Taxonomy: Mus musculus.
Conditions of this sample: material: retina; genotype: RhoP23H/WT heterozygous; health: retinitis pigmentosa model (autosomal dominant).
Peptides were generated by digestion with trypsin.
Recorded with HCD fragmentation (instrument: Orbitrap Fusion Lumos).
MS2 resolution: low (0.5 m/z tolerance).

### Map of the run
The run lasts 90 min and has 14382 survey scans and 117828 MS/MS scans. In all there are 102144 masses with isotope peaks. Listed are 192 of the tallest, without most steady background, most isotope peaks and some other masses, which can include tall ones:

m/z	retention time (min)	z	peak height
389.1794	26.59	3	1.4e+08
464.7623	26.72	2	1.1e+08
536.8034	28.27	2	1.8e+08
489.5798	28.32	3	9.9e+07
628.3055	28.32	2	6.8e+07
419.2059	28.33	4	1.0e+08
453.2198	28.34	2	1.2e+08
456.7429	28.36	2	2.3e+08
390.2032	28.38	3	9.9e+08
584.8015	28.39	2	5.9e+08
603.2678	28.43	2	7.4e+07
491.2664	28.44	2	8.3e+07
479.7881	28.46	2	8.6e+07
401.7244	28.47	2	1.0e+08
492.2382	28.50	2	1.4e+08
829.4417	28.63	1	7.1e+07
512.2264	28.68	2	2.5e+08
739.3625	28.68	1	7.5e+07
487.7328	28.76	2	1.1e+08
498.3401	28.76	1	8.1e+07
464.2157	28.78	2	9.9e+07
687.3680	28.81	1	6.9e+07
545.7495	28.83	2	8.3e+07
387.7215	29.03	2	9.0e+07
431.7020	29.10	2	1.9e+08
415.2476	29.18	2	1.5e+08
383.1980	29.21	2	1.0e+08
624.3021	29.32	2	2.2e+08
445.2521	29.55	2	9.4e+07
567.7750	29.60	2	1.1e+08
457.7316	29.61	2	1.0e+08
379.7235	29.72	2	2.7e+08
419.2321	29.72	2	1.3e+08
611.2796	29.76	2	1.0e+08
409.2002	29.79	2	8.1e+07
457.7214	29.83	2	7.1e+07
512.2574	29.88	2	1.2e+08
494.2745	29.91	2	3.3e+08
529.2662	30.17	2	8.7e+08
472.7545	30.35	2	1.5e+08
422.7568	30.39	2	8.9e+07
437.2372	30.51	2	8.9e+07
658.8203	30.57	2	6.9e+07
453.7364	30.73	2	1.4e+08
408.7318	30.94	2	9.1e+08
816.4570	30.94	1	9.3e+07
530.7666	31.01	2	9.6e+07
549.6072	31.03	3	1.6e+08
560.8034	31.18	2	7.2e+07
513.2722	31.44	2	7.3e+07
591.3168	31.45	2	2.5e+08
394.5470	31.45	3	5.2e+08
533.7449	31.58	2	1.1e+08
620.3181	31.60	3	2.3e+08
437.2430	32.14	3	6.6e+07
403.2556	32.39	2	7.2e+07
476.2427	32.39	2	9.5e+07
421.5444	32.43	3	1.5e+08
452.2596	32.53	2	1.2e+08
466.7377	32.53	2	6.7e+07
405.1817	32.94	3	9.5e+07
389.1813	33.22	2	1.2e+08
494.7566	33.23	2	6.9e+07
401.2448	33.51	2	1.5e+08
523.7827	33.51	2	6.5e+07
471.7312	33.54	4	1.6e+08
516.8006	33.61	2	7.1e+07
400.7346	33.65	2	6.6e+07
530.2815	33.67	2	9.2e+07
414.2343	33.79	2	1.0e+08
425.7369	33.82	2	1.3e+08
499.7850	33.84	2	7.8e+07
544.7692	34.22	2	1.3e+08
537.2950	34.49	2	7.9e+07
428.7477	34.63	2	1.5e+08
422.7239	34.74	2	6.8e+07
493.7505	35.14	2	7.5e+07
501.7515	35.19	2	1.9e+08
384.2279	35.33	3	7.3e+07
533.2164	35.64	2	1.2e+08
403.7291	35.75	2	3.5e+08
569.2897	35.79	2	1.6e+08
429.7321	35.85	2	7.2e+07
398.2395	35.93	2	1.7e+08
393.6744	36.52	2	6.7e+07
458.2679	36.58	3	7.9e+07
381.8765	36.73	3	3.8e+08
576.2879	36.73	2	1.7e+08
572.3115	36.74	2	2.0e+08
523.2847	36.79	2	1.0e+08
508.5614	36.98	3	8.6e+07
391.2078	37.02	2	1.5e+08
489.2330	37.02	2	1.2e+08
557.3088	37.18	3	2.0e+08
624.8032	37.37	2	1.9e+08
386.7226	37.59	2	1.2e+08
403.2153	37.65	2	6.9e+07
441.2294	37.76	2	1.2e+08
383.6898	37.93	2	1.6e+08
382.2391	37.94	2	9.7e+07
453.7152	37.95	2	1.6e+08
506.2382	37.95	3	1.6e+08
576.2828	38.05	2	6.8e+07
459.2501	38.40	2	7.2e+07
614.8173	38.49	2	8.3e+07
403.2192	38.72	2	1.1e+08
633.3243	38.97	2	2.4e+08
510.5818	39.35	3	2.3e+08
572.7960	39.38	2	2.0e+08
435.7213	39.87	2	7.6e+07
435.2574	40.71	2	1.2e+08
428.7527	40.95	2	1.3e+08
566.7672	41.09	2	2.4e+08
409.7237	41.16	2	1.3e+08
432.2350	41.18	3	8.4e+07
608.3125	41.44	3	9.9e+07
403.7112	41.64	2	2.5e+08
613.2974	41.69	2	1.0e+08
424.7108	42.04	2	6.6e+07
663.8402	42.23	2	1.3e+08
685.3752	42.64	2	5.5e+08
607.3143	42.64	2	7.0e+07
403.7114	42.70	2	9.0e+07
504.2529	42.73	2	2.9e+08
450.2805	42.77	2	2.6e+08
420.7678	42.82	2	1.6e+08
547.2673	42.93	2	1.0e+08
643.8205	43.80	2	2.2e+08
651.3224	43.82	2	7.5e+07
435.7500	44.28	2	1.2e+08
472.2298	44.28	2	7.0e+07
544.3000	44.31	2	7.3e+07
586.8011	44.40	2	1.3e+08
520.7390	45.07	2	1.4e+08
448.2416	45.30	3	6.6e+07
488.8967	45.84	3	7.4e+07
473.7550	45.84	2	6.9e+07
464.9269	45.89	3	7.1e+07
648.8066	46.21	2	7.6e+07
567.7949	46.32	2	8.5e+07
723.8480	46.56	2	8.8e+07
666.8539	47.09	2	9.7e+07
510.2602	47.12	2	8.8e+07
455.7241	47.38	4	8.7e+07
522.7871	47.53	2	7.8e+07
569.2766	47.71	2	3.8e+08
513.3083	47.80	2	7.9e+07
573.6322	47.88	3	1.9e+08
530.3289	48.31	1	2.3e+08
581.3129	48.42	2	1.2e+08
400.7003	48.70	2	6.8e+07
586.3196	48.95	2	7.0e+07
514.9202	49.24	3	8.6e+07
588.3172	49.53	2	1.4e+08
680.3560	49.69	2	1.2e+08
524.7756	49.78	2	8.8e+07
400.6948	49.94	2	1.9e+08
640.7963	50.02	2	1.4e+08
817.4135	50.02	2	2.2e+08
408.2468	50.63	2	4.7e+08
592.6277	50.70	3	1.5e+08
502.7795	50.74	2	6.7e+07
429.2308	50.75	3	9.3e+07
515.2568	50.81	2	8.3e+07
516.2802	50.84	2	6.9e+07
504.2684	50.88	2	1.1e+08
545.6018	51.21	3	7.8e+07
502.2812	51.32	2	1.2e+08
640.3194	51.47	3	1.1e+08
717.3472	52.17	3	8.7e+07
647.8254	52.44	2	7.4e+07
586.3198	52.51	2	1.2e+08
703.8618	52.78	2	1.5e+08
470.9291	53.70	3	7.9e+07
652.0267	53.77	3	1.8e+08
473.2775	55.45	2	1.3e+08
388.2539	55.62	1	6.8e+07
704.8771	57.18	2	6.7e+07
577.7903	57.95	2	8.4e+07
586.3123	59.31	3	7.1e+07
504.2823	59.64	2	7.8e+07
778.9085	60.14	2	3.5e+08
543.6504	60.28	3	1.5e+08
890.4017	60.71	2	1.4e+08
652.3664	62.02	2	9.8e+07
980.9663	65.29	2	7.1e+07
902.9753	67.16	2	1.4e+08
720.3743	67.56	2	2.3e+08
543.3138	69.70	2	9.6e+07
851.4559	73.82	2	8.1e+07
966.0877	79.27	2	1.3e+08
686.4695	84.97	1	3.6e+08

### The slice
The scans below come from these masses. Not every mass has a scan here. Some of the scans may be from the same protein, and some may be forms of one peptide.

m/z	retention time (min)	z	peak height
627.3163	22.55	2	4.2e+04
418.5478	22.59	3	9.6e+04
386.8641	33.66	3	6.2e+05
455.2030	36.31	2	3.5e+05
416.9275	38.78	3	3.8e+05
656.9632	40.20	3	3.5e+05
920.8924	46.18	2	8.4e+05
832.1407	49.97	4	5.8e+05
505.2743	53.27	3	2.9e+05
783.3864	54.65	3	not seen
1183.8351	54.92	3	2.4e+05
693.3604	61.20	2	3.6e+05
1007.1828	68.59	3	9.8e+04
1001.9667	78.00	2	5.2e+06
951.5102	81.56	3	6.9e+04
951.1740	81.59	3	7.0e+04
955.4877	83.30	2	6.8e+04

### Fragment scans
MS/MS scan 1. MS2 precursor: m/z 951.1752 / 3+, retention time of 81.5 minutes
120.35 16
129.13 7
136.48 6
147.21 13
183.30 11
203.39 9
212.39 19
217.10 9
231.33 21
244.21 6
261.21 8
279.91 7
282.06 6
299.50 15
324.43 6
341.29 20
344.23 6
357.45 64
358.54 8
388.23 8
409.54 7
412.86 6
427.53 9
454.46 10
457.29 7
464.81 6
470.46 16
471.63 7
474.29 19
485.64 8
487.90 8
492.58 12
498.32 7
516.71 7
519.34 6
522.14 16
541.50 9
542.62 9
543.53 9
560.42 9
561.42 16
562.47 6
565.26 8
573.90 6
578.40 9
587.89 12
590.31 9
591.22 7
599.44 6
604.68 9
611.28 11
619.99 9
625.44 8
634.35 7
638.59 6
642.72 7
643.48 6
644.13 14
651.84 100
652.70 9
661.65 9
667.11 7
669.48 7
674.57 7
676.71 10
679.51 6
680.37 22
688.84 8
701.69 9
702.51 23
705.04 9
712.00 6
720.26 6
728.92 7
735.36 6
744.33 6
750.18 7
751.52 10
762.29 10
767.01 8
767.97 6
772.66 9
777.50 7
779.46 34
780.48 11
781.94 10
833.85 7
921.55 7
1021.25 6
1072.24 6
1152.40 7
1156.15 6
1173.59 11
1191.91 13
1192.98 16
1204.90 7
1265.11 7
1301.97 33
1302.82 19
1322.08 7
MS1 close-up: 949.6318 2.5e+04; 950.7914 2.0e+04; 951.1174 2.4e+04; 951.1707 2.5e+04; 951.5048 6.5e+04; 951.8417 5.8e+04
Fragment matches: 147.21 (y1), 357.45 (y3), 470.46 (y4), 1204.90 (y10), 1301.97 (y11), 543.53 (b5), 680.37 (b6), 779.46 (b7), 1173.59 (b11), 1191.91 (b21 2+), 702.51 (b13-H2O 2+), 751.52 (a7), 651.84 (y11 2+ or b12-H2O 2+), 120.35 (imm. F), 358.54 (y3 isotope), 471.63 (y4 isotope), 780.48 (b7 isotope), 1302.82 (y11 isotope)
Matches:
- IANLMHVPPSLFTEPNEISQYLPIK: 90%
From: TIP41-like protein (Tiprl, Q8BH58)

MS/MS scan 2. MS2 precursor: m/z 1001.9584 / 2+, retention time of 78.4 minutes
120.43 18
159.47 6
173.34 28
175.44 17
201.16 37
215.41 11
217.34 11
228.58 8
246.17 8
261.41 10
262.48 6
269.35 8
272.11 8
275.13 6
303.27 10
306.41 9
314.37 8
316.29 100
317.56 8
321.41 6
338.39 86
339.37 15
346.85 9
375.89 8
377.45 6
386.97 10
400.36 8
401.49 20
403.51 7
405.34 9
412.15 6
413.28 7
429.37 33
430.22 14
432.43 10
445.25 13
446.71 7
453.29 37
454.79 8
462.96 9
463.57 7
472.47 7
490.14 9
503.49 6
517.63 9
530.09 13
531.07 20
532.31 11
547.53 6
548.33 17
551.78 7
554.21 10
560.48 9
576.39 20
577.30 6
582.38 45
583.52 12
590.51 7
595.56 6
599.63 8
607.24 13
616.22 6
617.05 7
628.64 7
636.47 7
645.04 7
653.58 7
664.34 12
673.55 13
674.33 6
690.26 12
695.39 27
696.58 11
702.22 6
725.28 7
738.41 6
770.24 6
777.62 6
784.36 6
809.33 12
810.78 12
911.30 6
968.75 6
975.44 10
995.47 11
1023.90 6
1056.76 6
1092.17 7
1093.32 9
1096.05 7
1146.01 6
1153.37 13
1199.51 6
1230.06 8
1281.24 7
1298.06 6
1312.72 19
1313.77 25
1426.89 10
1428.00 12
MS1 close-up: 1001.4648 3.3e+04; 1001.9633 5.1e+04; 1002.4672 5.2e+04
Fragment matches: 175.44 (y1), 338.39 (y2), 453.29 (y3), 582.38 (y4), 695.39 (y5), 1313.77 (y10), 201.16 (b2), 316.29 (b3), 429.37 (b4), 576.39 (b5), 690.26 (b6), 321.41 (y2-NH3), 673.55 (b6-NH3), 173.34 (a2), 401.49 (a4), 548.33 (a5), 120.43 (imm. F), 577.30 (b5 isotope), 583.52 (y4 isotope), 696.58 (y5 isotope)
Matches:
- SLDLFNC[+57.0215]EITN[+0.9840]LEDYR: 70%
- SLDLFN[+0.9840]C[+57.0215]EITNLEDYR: 10%
From: Acidic leucine-rich nuclear phosphoprotein 32 family member E (Anp32e, P97822), if the peptide is right

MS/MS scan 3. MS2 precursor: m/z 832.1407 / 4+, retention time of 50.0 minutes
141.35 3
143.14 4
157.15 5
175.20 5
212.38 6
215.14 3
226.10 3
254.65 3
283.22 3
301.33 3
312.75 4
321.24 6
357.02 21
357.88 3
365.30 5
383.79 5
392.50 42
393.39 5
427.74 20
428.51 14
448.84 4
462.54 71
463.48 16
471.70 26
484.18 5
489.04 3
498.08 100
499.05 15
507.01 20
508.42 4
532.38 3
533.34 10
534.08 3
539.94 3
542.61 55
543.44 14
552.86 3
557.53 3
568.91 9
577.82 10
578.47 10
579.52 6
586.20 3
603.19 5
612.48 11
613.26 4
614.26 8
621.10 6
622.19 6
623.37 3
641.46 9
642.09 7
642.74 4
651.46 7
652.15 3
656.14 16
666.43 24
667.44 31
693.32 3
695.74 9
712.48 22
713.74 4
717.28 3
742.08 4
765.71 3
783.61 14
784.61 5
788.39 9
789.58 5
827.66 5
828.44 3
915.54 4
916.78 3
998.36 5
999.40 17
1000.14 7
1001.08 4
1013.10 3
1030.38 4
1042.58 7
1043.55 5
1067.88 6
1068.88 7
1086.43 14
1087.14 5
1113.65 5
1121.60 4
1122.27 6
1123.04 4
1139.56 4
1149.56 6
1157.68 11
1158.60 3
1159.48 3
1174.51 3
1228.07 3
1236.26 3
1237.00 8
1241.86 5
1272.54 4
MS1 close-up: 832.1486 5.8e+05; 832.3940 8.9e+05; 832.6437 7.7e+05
Fragment matches: 175.20 (y1), 651.46 (y5), 788.39 (y6), 1272.54 (y10), 999.40 (y19 2+), 666.43 (y19 3+), 1042.58 (y20 2+), 695.74 (y20 3+), 1086.43 (y21 2+), 1121.60 (y22 2+), 1236.26 (y25 2+), 641.46 (b7), 712.48 (b8), 357.02 (b8 2+), 783.61 (b9), 392.50 (b9 2+), 427.74 (b10 2+), 471.70 (b11 2+), 507.01 (b12 2+), 542.61 (b13 2+), 577.82 (b14 2+), 1241.86 (b15), 462.54 (b11-H2O 2+), 498.08 (b12-H2O 2+), 784.61 (b9 isotope), 789.58 (y6 isotope)
Matches:
- RPAASSAAAASAAASSPAGGGGEAQELLEHC[+57.0215]GVC[+57.0215]R with an M+1 precursor: 50%
- RPAASSAAAASAAASSPAGGGGEAQ[+0.9840]ELLEHC[+57.0215]GVC[+57.0215]R: 30%
From: Transcription intermediary factor 1-beta (Trim28, Q62318), if the peptide is right

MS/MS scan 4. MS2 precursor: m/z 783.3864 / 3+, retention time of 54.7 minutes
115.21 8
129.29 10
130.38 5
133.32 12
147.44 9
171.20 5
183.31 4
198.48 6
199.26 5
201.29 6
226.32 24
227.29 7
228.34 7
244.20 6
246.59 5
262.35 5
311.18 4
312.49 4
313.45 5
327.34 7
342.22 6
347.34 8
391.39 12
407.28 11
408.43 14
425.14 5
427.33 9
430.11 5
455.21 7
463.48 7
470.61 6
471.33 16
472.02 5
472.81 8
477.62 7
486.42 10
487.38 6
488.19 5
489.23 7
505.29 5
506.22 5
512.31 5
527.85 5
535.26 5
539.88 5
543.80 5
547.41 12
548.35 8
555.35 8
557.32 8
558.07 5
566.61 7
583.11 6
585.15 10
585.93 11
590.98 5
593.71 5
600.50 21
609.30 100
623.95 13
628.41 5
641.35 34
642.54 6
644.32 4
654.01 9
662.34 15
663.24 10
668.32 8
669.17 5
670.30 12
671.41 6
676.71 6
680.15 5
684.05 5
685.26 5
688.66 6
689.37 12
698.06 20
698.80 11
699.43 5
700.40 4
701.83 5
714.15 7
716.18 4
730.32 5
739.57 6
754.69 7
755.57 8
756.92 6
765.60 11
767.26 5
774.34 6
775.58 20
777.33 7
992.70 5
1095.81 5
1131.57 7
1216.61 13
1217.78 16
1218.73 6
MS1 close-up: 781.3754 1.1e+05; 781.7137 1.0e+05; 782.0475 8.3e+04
Fragment matches: 347.34 (y3), 547.41 (y5), 662.34 (y6), 775.58 (y7), 1216.61 (y11), 609.30 (y11 2+), 739.57 (y13 2+), 244.20 (b2), 471.33 (b5), 585.15 (b6), 486.42 (b10 2+), 1131.57 (b11), 129.29 (y1-H2O), 644.32 (y6-H2O), 557.32 (b11-H2O 2+ or a6)
Matches:
- DKGGINLTATC[+57.0215]PQSELDAETVK with an M+1 precursor: 85%
From: Developmentally-regulated GTP-binding protein 1 (Drg1, P32233)

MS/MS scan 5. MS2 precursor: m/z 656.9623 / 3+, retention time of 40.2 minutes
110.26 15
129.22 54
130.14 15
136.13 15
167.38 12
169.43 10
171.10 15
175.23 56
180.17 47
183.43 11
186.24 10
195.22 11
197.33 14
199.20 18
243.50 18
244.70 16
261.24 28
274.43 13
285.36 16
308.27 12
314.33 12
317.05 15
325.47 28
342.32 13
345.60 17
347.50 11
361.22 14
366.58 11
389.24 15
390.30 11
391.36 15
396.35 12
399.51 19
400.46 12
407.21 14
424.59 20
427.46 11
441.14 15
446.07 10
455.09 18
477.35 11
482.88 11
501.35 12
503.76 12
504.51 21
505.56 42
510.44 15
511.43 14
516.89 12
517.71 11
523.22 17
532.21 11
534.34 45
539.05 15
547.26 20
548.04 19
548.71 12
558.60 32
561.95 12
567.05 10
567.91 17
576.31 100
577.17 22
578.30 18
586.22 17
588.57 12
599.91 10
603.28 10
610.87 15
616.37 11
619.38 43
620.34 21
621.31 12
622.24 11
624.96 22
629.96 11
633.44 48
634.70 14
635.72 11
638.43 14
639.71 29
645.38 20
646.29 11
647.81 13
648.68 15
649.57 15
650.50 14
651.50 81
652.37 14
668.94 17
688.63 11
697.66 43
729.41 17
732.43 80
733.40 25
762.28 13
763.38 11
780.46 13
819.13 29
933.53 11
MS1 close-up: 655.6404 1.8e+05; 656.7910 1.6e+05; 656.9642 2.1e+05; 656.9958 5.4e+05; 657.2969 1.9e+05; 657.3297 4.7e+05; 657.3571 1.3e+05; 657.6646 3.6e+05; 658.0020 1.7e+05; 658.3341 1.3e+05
Fragment matches: 175.23 (y1), 505.56 (y4), 633.44 (y5), 446.07 (y8 2+), 697.66 (y12 2+), 477.35 (b4), 482.88 (b8 2+), 668.94 (b12 2+), 136.13 (imm. Y)
Matches:
- KYGQVPMC[+57.0215]DAGEQC[+57.0215]AVR: 99%
From: Isoform Short of Cocaine- and amphetamine-regulated transcript protein (Cartpt, P56388-2) (or a close relative)

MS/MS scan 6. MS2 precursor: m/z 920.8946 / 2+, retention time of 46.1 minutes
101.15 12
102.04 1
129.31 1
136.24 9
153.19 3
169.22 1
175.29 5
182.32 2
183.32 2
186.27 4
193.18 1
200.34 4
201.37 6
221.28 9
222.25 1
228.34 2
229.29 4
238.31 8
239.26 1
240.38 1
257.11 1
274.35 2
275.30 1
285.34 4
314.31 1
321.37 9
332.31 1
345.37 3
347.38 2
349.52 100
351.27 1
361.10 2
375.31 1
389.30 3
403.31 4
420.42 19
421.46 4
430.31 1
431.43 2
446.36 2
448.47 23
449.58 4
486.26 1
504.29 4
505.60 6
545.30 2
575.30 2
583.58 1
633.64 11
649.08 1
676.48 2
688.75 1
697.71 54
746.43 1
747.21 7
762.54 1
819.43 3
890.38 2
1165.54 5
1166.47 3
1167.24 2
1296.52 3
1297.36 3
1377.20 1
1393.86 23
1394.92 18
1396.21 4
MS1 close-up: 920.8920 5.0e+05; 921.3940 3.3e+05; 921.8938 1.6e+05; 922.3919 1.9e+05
Against scan 5, this peptide measures about 128.09 Da lighter. Recurring here: scan 5's y1, y4, y5 and y12 2+. Moved by the same mass: scan 5's b4 to 349.52 (b3 here).
Fragment matches: 175.29 (y1), 274.35 (y2), 345.37 (y3), 505.60 (y4), 633.64 (y5), 1165.54 (y10), 1393.86 (y12), 697.71 (y12 2+), 747.21 (y13 2+), 221.28 (b2), 349.52 (b3), 448.47 (b4), 321.37 (a3), 420.42 (a4), 449.58 (b4 isotope), 1166.47 (y10 isotope), 1394.92 (y12 isotope)
Matches:
- YGQVPMC[+57.0215]DAGEQC[+57.0215]AVR: 99%
From: Isoform Short of Cocaine- and amphetamine-regulated transcript protein (Cartpt, P56388-2) (or a close relative)

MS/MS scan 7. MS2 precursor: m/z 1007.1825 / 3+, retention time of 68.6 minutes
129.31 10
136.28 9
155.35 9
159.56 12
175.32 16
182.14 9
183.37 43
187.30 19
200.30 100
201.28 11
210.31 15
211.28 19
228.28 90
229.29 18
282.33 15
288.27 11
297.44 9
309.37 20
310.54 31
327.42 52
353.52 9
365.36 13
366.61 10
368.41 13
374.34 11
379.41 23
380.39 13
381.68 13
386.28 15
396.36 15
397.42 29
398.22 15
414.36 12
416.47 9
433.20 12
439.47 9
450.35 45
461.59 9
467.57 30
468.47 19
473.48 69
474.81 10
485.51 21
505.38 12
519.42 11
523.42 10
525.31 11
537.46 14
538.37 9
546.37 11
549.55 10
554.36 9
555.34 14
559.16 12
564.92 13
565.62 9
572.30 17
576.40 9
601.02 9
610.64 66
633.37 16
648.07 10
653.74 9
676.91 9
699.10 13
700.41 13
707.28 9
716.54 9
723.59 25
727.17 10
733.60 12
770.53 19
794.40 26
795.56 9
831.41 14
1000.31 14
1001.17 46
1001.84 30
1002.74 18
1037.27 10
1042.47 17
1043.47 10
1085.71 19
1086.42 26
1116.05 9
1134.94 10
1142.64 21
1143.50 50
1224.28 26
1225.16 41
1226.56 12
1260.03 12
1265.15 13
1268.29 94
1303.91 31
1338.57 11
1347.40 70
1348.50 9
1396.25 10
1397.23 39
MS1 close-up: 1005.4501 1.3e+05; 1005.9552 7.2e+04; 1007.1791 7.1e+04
Fragment matches: 175.32 (y1), 288.27 (y2), 416.47 (y3), 473.48 (y4), 610.64 (y5), 723.59 (y6), 519.42 (y9 2+), 727.17 (y13 2+), 770.53 (y14 2+), 1042.47 (y19 2+), 1085.71 (y20 2+), 1224.28 (y22 2+), 228.28 (b2), 327.42 (b3), 414.36 (b4), 485.51 (b5), 210.31 (b2-H2O), 211.28 (b2-NH3), 309.37 (b3-H2O), 396.36 (b4-H2O), 397.42 (b4-NH3), 200.30 (a2), 1001.17 (precursor-H2O 3+), 136.28 (imm. Y)
Matches:
- QVVSASYNSPIGLYSTSNIQDALHGQLR with an M+1 precursor: 40%
- QVVSASYNSPIGLYSTSN[+0.9840]IQDALHGQLR: 25%
- QVVSASYNSPIGLYSTSNIQ[+0.9840]DALHGQLR: 15%
- QVVSASYN[+0.9840]SPIGLYSTSNIQDALHGQLR: 5%
From: PDZ and LIM domain protein 3 (Pdlim3, O70209)

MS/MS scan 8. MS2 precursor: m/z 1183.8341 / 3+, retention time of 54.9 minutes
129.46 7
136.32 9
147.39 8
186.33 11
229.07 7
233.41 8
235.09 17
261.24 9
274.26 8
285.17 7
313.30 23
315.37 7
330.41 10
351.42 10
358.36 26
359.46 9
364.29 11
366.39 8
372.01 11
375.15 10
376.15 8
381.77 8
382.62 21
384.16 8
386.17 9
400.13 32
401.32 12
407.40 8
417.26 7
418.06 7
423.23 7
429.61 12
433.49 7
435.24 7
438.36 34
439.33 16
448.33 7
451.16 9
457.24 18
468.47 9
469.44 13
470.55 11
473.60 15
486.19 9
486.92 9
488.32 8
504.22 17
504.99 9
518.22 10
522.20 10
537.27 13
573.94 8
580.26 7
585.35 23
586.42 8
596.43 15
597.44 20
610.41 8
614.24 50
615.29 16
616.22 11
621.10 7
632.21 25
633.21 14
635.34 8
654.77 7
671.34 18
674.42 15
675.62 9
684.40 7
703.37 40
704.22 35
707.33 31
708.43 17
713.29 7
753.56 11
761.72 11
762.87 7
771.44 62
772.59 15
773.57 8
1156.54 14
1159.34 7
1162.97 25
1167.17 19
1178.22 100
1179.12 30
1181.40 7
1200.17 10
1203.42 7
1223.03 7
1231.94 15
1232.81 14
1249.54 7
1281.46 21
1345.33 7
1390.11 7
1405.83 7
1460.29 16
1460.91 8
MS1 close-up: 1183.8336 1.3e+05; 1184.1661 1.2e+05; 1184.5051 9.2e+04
Fragment matches: 351.42 (y3), 438.36 (y4), 537.27 (y5), 674.42 (y6), 771.44 (y7), 654.77 (y12 2+), 1405.83 (y13), 703.37 (y13 2+), 1167.17 (y22 2+), 1345.33 (y25 2+), 417.26 (b5), 504.22 (b6), 632.21 (b7), 400.13 (b5-NH3), 614.24 (b7-H2O), 486.19 (b6-H2O or y9 2+), 136.32 (imm. Y), 401.32 (b5-NH3 isotope), 772.59 (y7 isotope)
Matches:
- QGSGSSQPMEVQEGYGFGSDDPYSSAEPHVSGM[+15.9949]K with an M+1 precursor: 35%
- Q[+0.9840]GSGSSQPMEVQEGYGFGSDDPYSSAEPHVSGM[+15.9949]K: 30%
- QGSGSSQ[+0.9840]PMEVQEGYGFGSDDPYSSAEPHVSGM[+15.9949]K: 10%
- QGSGSSQPMEVQ[+0.9840]EGYGFGSDDPYSSAEPHVSGM[+15.9949]K: 10%
From: Transcription intermediary factor 1-beta (Trim28, Q62318)

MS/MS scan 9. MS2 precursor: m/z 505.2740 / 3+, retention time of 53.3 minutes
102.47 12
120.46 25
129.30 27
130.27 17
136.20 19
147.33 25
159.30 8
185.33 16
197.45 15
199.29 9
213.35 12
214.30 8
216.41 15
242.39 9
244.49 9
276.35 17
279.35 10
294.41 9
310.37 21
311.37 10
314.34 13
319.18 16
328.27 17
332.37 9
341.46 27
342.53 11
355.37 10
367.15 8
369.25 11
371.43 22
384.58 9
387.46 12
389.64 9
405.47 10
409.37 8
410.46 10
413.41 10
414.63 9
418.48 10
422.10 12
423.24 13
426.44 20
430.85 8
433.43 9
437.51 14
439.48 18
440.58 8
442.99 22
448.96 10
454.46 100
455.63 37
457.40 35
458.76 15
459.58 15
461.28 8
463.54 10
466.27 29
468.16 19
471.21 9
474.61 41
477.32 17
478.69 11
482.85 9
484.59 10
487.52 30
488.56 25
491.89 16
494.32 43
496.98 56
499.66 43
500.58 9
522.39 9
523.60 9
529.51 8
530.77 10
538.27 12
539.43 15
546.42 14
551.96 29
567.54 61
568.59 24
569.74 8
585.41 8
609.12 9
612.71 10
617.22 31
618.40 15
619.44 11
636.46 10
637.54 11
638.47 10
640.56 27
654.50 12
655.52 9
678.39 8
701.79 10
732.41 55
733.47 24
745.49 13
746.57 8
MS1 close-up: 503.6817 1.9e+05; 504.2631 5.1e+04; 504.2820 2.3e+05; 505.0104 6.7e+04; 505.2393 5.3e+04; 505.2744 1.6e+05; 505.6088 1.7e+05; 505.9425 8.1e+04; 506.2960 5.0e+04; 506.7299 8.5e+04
Fragment matches: 147.33 (y1), 310.37 (y2), 457.40 (y3), 617.22 (y4), 732.41 (y5), 430.85 (y6 2+), 474.61 (y7 2+), 242.39 (b2), 341.46 (b3), 454.46 (b4), 567.54 (b5), 654.50 (b6), 529.51 (b9 2+), 499.66 (precursor-H2O 3+), 136.20 (imm. Y), 455.63 (b4 isotope), 568.59 (b5 isotope), 618.40 (y4 isotope), 733.47 (y5 isotope)
Matches:
- KLVILSQDC[+57.0215]FYK: 99%
From: Uridine-cytidine kinase 1 (Uck1, P52623)

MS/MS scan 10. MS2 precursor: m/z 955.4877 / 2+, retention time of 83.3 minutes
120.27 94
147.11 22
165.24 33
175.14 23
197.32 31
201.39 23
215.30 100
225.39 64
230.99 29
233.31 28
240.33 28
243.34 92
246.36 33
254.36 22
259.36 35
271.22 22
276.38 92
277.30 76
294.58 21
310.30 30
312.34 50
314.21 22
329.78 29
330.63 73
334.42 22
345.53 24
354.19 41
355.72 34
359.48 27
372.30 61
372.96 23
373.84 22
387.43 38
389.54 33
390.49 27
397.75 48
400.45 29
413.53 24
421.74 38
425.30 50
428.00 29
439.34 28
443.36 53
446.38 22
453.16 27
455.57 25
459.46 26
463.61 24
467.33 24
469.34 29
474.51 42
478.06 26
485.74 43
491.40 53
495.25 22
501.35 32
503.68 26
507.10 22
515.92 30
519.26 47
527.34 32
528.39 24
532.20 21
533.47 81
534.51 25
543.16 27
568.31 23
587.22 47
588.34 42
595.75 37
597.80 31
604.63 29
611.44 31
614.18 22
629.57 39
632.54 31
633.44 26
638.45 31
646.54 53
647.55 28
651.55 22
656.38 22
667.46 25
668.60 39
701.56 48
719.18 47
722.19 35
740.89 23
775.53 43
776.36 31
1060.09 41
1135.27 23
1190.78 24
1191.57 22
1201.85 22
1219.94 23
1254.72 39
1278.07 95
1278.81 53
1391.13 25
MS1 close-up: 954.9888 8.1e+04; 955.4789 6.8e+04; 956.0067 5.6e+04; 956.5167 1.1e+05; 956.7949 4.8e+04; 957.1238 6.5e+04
Fragment matches: 175.14 (y1), 246.36 (y2), 359.48 (y3), 446.38 (y4), 533.47 (y5), 646.54 (y6), 775.53 (y7), 1278.81 (y12), 243.34 (b2), 372.30 (b3), 519.26 (b4), 632.54 (b5), 501.35 (b4-H2O), 701.56 (b6-H2O), 215.30 (a2), 491.40 (a4), 120.27 (imm. F), 534.51 (y5 isotope), 647.55 (y6 isotope)
Matches:
- ELEFLSMAN[+0.9840]VELSSLAR: 80%
- ELEFLSMANVELSSLAR with an M+1 precursor: 10%
From: Acidic leucine-rich nuclear phosphoprotein 32 family member E (Anp32e, P97822)

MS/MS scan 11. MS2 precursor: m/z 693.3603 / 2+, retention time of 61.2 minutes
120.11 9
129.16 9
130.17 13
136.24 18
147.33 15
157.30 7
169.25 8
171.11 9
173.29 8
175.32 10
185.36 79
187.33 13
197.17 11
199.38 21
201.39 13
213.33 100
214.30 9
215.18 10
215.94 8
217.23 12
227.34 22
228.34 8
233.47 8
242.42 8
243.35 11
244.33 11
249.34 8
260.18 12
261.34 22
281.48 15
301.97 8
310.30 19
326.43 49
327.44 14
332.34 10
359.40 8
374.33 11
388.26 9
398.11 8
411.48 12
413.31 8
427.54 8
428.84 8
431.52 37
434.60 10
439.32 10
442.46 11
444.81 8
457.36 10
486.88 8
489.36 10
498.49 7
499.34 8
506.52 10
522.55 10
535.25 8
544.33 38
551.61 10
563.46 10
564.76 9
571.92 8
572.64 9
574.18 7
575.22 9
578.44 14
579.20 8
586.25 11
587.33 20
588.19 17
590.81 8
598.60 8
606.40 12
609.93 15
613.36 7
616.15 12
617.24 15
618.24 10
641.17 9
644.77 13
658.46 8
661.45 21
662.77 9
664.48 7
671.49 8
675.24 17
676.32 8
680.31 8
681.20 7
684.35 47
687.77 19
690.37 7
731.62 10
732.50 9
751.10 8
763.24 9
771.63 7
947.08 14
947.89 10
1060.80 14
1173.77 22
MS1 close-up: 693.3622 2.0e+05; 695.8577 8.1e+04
Against scan 9, this peptide measures about 128.09 Da lighter. The peaks in common include scan 9's y1, y2, y3 and y4. Shifted by that mass: that scan's b3 to 213.33 (b2 here), b4 to 326.43 (b3 here).
Fragment matches: 147.33 (y1), 310.30 (y2), 457.36 (y3), 617.24 (y4), 1060.80 (y8), 1173.77 (y9), 213.33 (b2), 326.43 (b3), 129.16 (y1-H2O), 185.36 (a2), 411.48 (a4), 498.49 (a5), 439.32 (b4 or y3-H2O), 684.35 (precursor-H2O 2+), 120.11 (imm. F), 136.24 (imm. Y)
Matches:
- LVILSQDC[+57.0215]FYK: 99%
From: Uridine-cytidine kinase 1 (Uck1, P52623)

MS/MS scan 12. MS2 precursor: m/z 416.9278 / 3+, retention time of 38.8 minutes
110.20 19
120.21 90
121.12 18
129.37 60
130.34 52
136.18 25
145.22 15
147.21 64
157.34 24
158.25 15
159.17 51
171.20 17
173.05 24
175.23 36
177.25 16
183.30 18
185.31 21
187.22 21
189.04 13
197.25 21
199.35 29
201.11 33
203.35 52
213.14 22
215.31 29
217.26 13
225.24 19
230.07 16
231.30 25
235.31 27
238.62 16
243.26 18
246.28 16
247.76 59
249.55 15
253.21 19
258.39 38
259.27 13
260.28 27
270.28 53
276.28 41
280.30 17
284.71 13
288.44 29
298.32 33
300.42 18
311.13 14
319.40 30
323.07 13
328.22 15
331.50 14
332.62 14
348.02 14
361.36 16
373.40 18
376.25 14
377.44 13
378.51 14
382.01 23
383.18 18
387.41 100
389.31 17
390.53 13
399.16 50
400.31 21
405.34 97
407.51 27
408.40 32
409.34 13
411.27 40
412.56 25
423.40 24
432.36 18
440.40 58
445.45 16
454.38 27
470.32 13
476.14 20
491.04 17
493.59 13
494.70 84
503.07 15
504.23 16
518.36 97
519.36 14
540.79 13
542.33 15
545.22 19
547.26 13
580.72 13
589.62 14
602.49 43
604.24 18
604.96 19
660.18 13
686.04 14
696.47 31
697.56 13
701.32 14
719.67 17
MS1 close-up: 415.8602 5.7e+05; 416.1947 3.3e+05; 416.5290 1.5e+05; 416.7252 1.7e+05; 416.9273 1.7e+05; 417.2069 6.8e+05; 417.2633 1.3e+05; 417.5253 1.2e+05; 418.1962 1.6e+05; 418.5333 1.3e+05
Fragment matches: 147.21 (y1), 260.28 (y2), 696.47 (y6), 405.34 (y7 2+), 440.40 (b4), 378.51 (b7 2+), 411.27 (precursor-H2O 3+), 110.20 (imm. H), 697.56 (y6 isotope)
Matches:
- KLVVISDPHIK: 98%
From: Neutral alpha-glucosidase C (Ganc, Q8BVW0)

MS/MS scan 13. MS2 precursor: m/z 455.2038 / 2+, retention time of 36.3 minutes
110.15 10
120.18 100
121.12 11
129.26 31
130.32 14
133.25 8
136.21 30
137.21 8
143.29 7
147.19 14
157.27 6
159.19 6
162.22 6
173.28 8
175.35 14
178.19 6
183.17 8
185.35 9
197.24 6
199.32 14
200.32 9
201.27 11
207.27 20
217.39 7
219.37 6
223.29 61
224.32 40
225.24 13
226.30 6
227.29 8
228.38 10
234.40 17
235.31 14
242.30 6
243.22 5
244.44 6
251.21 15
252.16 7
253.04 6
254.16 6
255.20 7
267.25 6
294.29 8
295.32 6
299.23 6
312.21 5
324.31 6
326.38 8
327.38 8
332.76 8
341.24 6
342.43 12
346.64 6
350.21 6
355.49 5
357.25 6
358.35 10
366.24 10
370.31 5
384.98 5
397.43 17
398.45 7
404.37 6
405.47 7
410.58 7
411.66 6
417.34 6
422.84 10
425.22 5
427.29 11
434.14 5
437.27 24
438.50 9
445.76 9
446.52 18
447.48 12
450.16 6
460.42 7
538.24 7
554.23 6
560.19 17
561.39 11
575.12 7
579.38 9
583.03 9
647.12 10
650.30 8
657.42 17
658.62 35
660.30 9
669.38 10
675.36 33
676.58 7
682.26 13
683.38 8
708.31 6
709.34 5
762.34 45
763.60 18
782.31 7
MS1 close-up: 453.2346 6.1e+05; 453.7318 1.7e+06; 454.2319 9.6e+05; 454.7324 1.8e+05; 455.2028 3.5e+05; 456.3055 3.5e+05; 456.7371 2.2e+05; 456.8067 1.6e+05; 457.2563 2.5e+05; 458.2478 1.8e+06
Fragment matches: 147.19 (y1), 234.40 (y2), 397.43 (y3), 675.36 (y5), 762.34 (y6), 350.21 (b3), 763.60 (b6), 129.26 (y1-H2O), 657.42 (y5-H2O), 207.27 (a2), 446.52 (precursor-H2O 2+), 136.21 (imm. Y)
Matches:
- FSDYYSK: 99%
From: Potassium voltage-gated channel subfamily V member 2 (Kcnv2, Q8CFS6)

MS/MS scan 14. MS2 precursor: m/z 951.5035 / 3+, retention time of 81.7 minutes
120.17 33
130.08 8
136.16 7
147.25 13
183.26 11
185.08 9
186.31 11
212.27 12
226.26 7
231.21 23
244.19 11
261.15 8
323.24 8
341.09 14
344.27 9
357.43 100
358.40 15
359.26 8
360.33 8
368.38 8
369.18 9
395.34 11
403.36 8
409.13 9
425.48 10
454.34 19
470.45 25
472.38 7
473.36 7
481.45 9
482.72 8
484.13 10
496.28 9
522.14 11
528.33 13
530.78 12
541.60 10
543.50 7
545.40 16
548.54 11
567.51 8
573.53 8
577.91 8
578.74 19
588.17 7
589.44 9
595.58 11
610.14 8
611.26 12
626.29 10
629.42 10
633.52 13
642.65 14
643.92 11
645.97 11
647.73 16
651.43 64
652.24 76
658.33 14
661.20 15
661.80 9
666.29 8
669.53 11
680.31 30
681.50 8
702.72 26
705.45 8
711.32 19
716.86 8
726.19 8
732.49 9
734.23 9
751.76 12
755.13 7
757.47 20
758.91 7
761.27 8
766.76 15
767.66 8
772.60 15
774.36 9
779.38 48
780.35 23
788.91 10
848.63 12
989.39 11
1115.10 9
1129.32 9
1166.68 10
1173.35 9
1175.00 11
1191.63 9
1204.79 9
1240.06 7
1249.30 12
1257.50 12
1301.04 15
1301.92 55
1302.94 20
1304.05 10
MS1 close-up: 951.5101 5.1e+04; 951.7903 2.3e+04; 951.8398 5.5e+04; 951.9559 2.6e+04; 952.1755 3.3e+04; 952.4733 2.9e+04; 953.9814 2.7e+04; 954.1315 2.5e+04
Fragment matches: 147.25 (y1), 357.43 (y3), 470.45 (y4), 633.52 (y5), 848.63 (y7), 481.45 (y8 2+), 1204.79 (y10), 1301.92 (y11), 651.43 (y11 2+), 766.76 (y13 2+), 185.08 (b2), 543.50 (b5), 680.31 (b6), 779.38 (b7), 661.20 (b12 2+), 1191.63 (b21 2+), 395.34 (b4-NH3), 120.17 (imm. F), 136.16 (imm. Y), 358.40 (y3 isotope), 681.50 (b6 isotope), 780.35 (b7 isotope), 1302.94 (y11 isotope)
Matches:
- IANLMHVPPSLFTEPNEISQYLPIK with an M+1 precursor: 65%
- IANLMHVPPSLFTEPN[+0.9840]EISQYLPIK: 10%
From: TIP41-like protein (Tiprl, Q8BH58), if the peptide is right

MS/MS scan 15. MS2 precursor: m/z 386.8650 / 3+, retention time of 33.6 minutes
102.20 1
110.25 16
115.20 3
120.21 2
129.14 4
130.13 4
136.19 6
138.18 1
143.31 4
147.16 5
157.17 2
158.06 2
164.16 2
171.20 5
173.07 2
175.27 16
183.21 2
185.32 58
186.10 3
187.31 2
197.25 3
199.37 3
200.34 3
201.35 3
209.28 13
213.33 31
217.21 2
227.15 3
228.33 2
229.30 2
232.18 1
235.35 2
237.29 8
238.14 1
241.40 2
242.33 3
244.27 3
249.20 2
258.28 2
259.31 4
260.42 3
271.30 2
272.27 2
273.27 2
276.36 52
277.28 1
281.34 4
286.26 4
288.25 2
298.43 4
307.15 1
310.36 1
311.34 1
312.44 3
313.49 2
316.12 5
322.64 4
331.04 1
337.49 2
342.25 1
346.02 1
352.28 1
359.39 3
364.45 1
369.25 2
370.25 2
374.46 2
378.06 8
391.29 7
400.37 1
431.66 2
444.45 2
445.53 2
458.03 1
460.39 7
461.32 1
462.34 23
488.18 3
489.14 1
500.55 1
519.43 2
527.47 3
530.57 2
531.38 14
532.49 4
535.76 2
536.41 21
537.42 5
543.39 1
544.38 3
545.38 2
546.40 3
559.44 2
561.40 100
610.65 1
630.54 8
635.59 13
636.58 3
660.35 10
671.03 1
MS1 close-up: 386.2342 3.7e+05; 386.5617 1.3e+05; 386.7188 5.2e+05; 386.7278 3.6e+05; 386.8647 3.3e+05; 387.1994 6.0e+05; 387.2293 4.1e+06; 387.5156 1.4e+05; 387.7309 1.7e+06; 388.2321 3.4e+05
Fragment matches: 147.16 (y1), 359.39 (y3), 536.41 (y9 2+), 185.32 (b2), 110.25 (imm. H), 136.19 (imm. Y)
Matches:
- SPHEGYEVLK: 55%
From: Complement C1q-like protein 2 (C1ql2, Q8CFR0), if the peptide is right

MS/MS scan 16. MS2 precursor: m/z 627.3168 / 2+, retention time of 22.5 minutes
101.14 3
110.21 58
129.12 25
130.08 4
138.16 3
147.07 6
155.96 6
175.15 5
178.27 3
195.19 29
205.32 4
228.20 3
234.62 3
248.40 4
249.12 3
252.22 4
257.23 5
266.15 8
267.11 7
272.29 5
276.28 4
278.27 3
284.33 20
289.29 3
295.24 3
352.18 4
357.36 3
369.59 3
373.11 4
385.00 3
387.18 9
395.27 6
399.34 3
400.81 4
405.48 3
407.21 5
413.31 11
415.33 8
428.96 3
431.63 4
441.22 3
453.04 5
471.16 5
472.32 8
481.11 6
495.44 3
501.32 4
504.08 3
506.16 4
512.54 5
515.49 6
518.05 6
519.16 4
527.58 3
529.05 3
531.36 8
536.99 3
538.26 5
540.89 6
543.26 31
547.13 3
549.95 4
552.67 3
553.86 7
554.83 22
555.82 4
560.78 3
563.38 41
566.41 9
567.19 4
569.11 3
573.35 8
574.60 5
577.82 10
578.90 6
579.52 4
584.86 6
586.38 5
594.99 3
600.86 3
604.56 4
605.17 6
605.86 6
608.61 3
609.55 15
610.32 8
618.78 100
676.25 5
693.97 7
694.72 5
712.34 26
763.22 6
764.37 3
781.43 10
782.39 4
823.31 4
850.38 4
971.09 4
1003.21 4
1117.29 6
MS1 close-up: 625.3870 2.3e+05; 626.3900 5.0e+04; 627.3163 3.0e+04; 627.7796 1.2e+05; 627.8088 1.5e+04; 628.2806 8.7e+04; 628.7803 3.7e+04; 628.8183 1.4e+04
Fragment matches: 175.15 (y1), 676.25 (y6), 850.38 (y8), 563.38 (y10 2+), 257.23 (b2), 823.31 (b8), 413.31 (y3-H2O), 387.18 (b3-NH3), 101.14 (a1), 618.78 (precursor-H2O 2+)
Matches:
- KQFSSASSQQR: 99%
From: Translation initiation factor eIF2B subunit gamma (Eif2b3, B1AUN2)

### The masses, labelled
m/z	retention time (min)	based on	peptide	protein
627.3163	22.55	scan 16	KQFSSASSQQR	Eif2b3
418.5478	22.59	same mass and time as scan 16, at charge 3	KQFSSASSQQR	Eif2b3
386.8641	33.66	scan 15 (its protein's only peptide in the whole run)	SPHEGYEVLK (uncertain)	C1ql2, if the peptide is right (rests on one peptide)
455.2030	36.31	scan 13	FSDYYSK	Kcnv2
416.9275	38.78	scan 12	KLVVISDPHIK	Ganc
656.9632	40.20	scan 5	KYGQVPMC[+57.0215]DAGEQC[+57.0215]AVR	Cartpt (or a close relative)
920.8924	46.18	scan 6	YGQVPMC[+57.0215]DAGEQC[+57.0215]AVR	Cartpt (or a close relative)
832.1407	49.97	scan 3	RPAASSAAAASAAASSPAGGGGEAQELLEHC[+57.0215]GVC[+57.0215]R with an M+1 precursor (only a guess)	Trim28, if the peptide is right
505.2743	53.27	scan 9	KLVILSQDC[+57.0215]FYK	Uck1
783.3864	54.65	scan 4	DKGGINLTATC[+57.0215]PQSELDAETVK with an M+1 precursor	Drg1
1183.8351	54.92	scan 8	QGSGSSQPMEVQEGYGFGSDDPYSSAEPHVSGM[+15.9949]K with an M+1 precursor (modification uncertain)	Trim28
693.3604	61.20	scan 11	LVILSQDC[+57.0215]FYK	Uck1
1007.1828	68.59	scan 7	QVVSASYNSPIGLYSTSNIQDALHGQLR with an M+1 precursor (modification uncertain)	Pdlim3
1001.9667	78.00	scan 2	SLDLFNC[+57.0215]EITN[+0.9840]LEDYR (uncertain)	Anp32e, if the peptide is right
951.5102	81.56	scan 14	IANLMHVPPSLFTEPNEISQYLPIK with an M+1 precursor (uncertain)	Tiprl, if the peptide is right
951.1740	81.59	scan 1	IANLMHVPPSLFTEPNEISQYLPIK	Tiprl
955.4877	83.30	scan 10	ELEFLSMAN[+0.9840]VELSSLAR (uncertain)	Anp32e

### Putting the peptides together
- Scans 5 and 6: 2 peptides of Isoform Short of Cocaine- and amphetamine-regulated transcript protein (Cartpt, P56388-2). These scans cover residues 75-91 of its 116 residues. Each could also come from a close relative.
- Scans 9 and 11: 2 peptides of Uridine-cytidine kinase 1 (Uck1, P52623). These scans cover residues 58-69 of its 277 residues.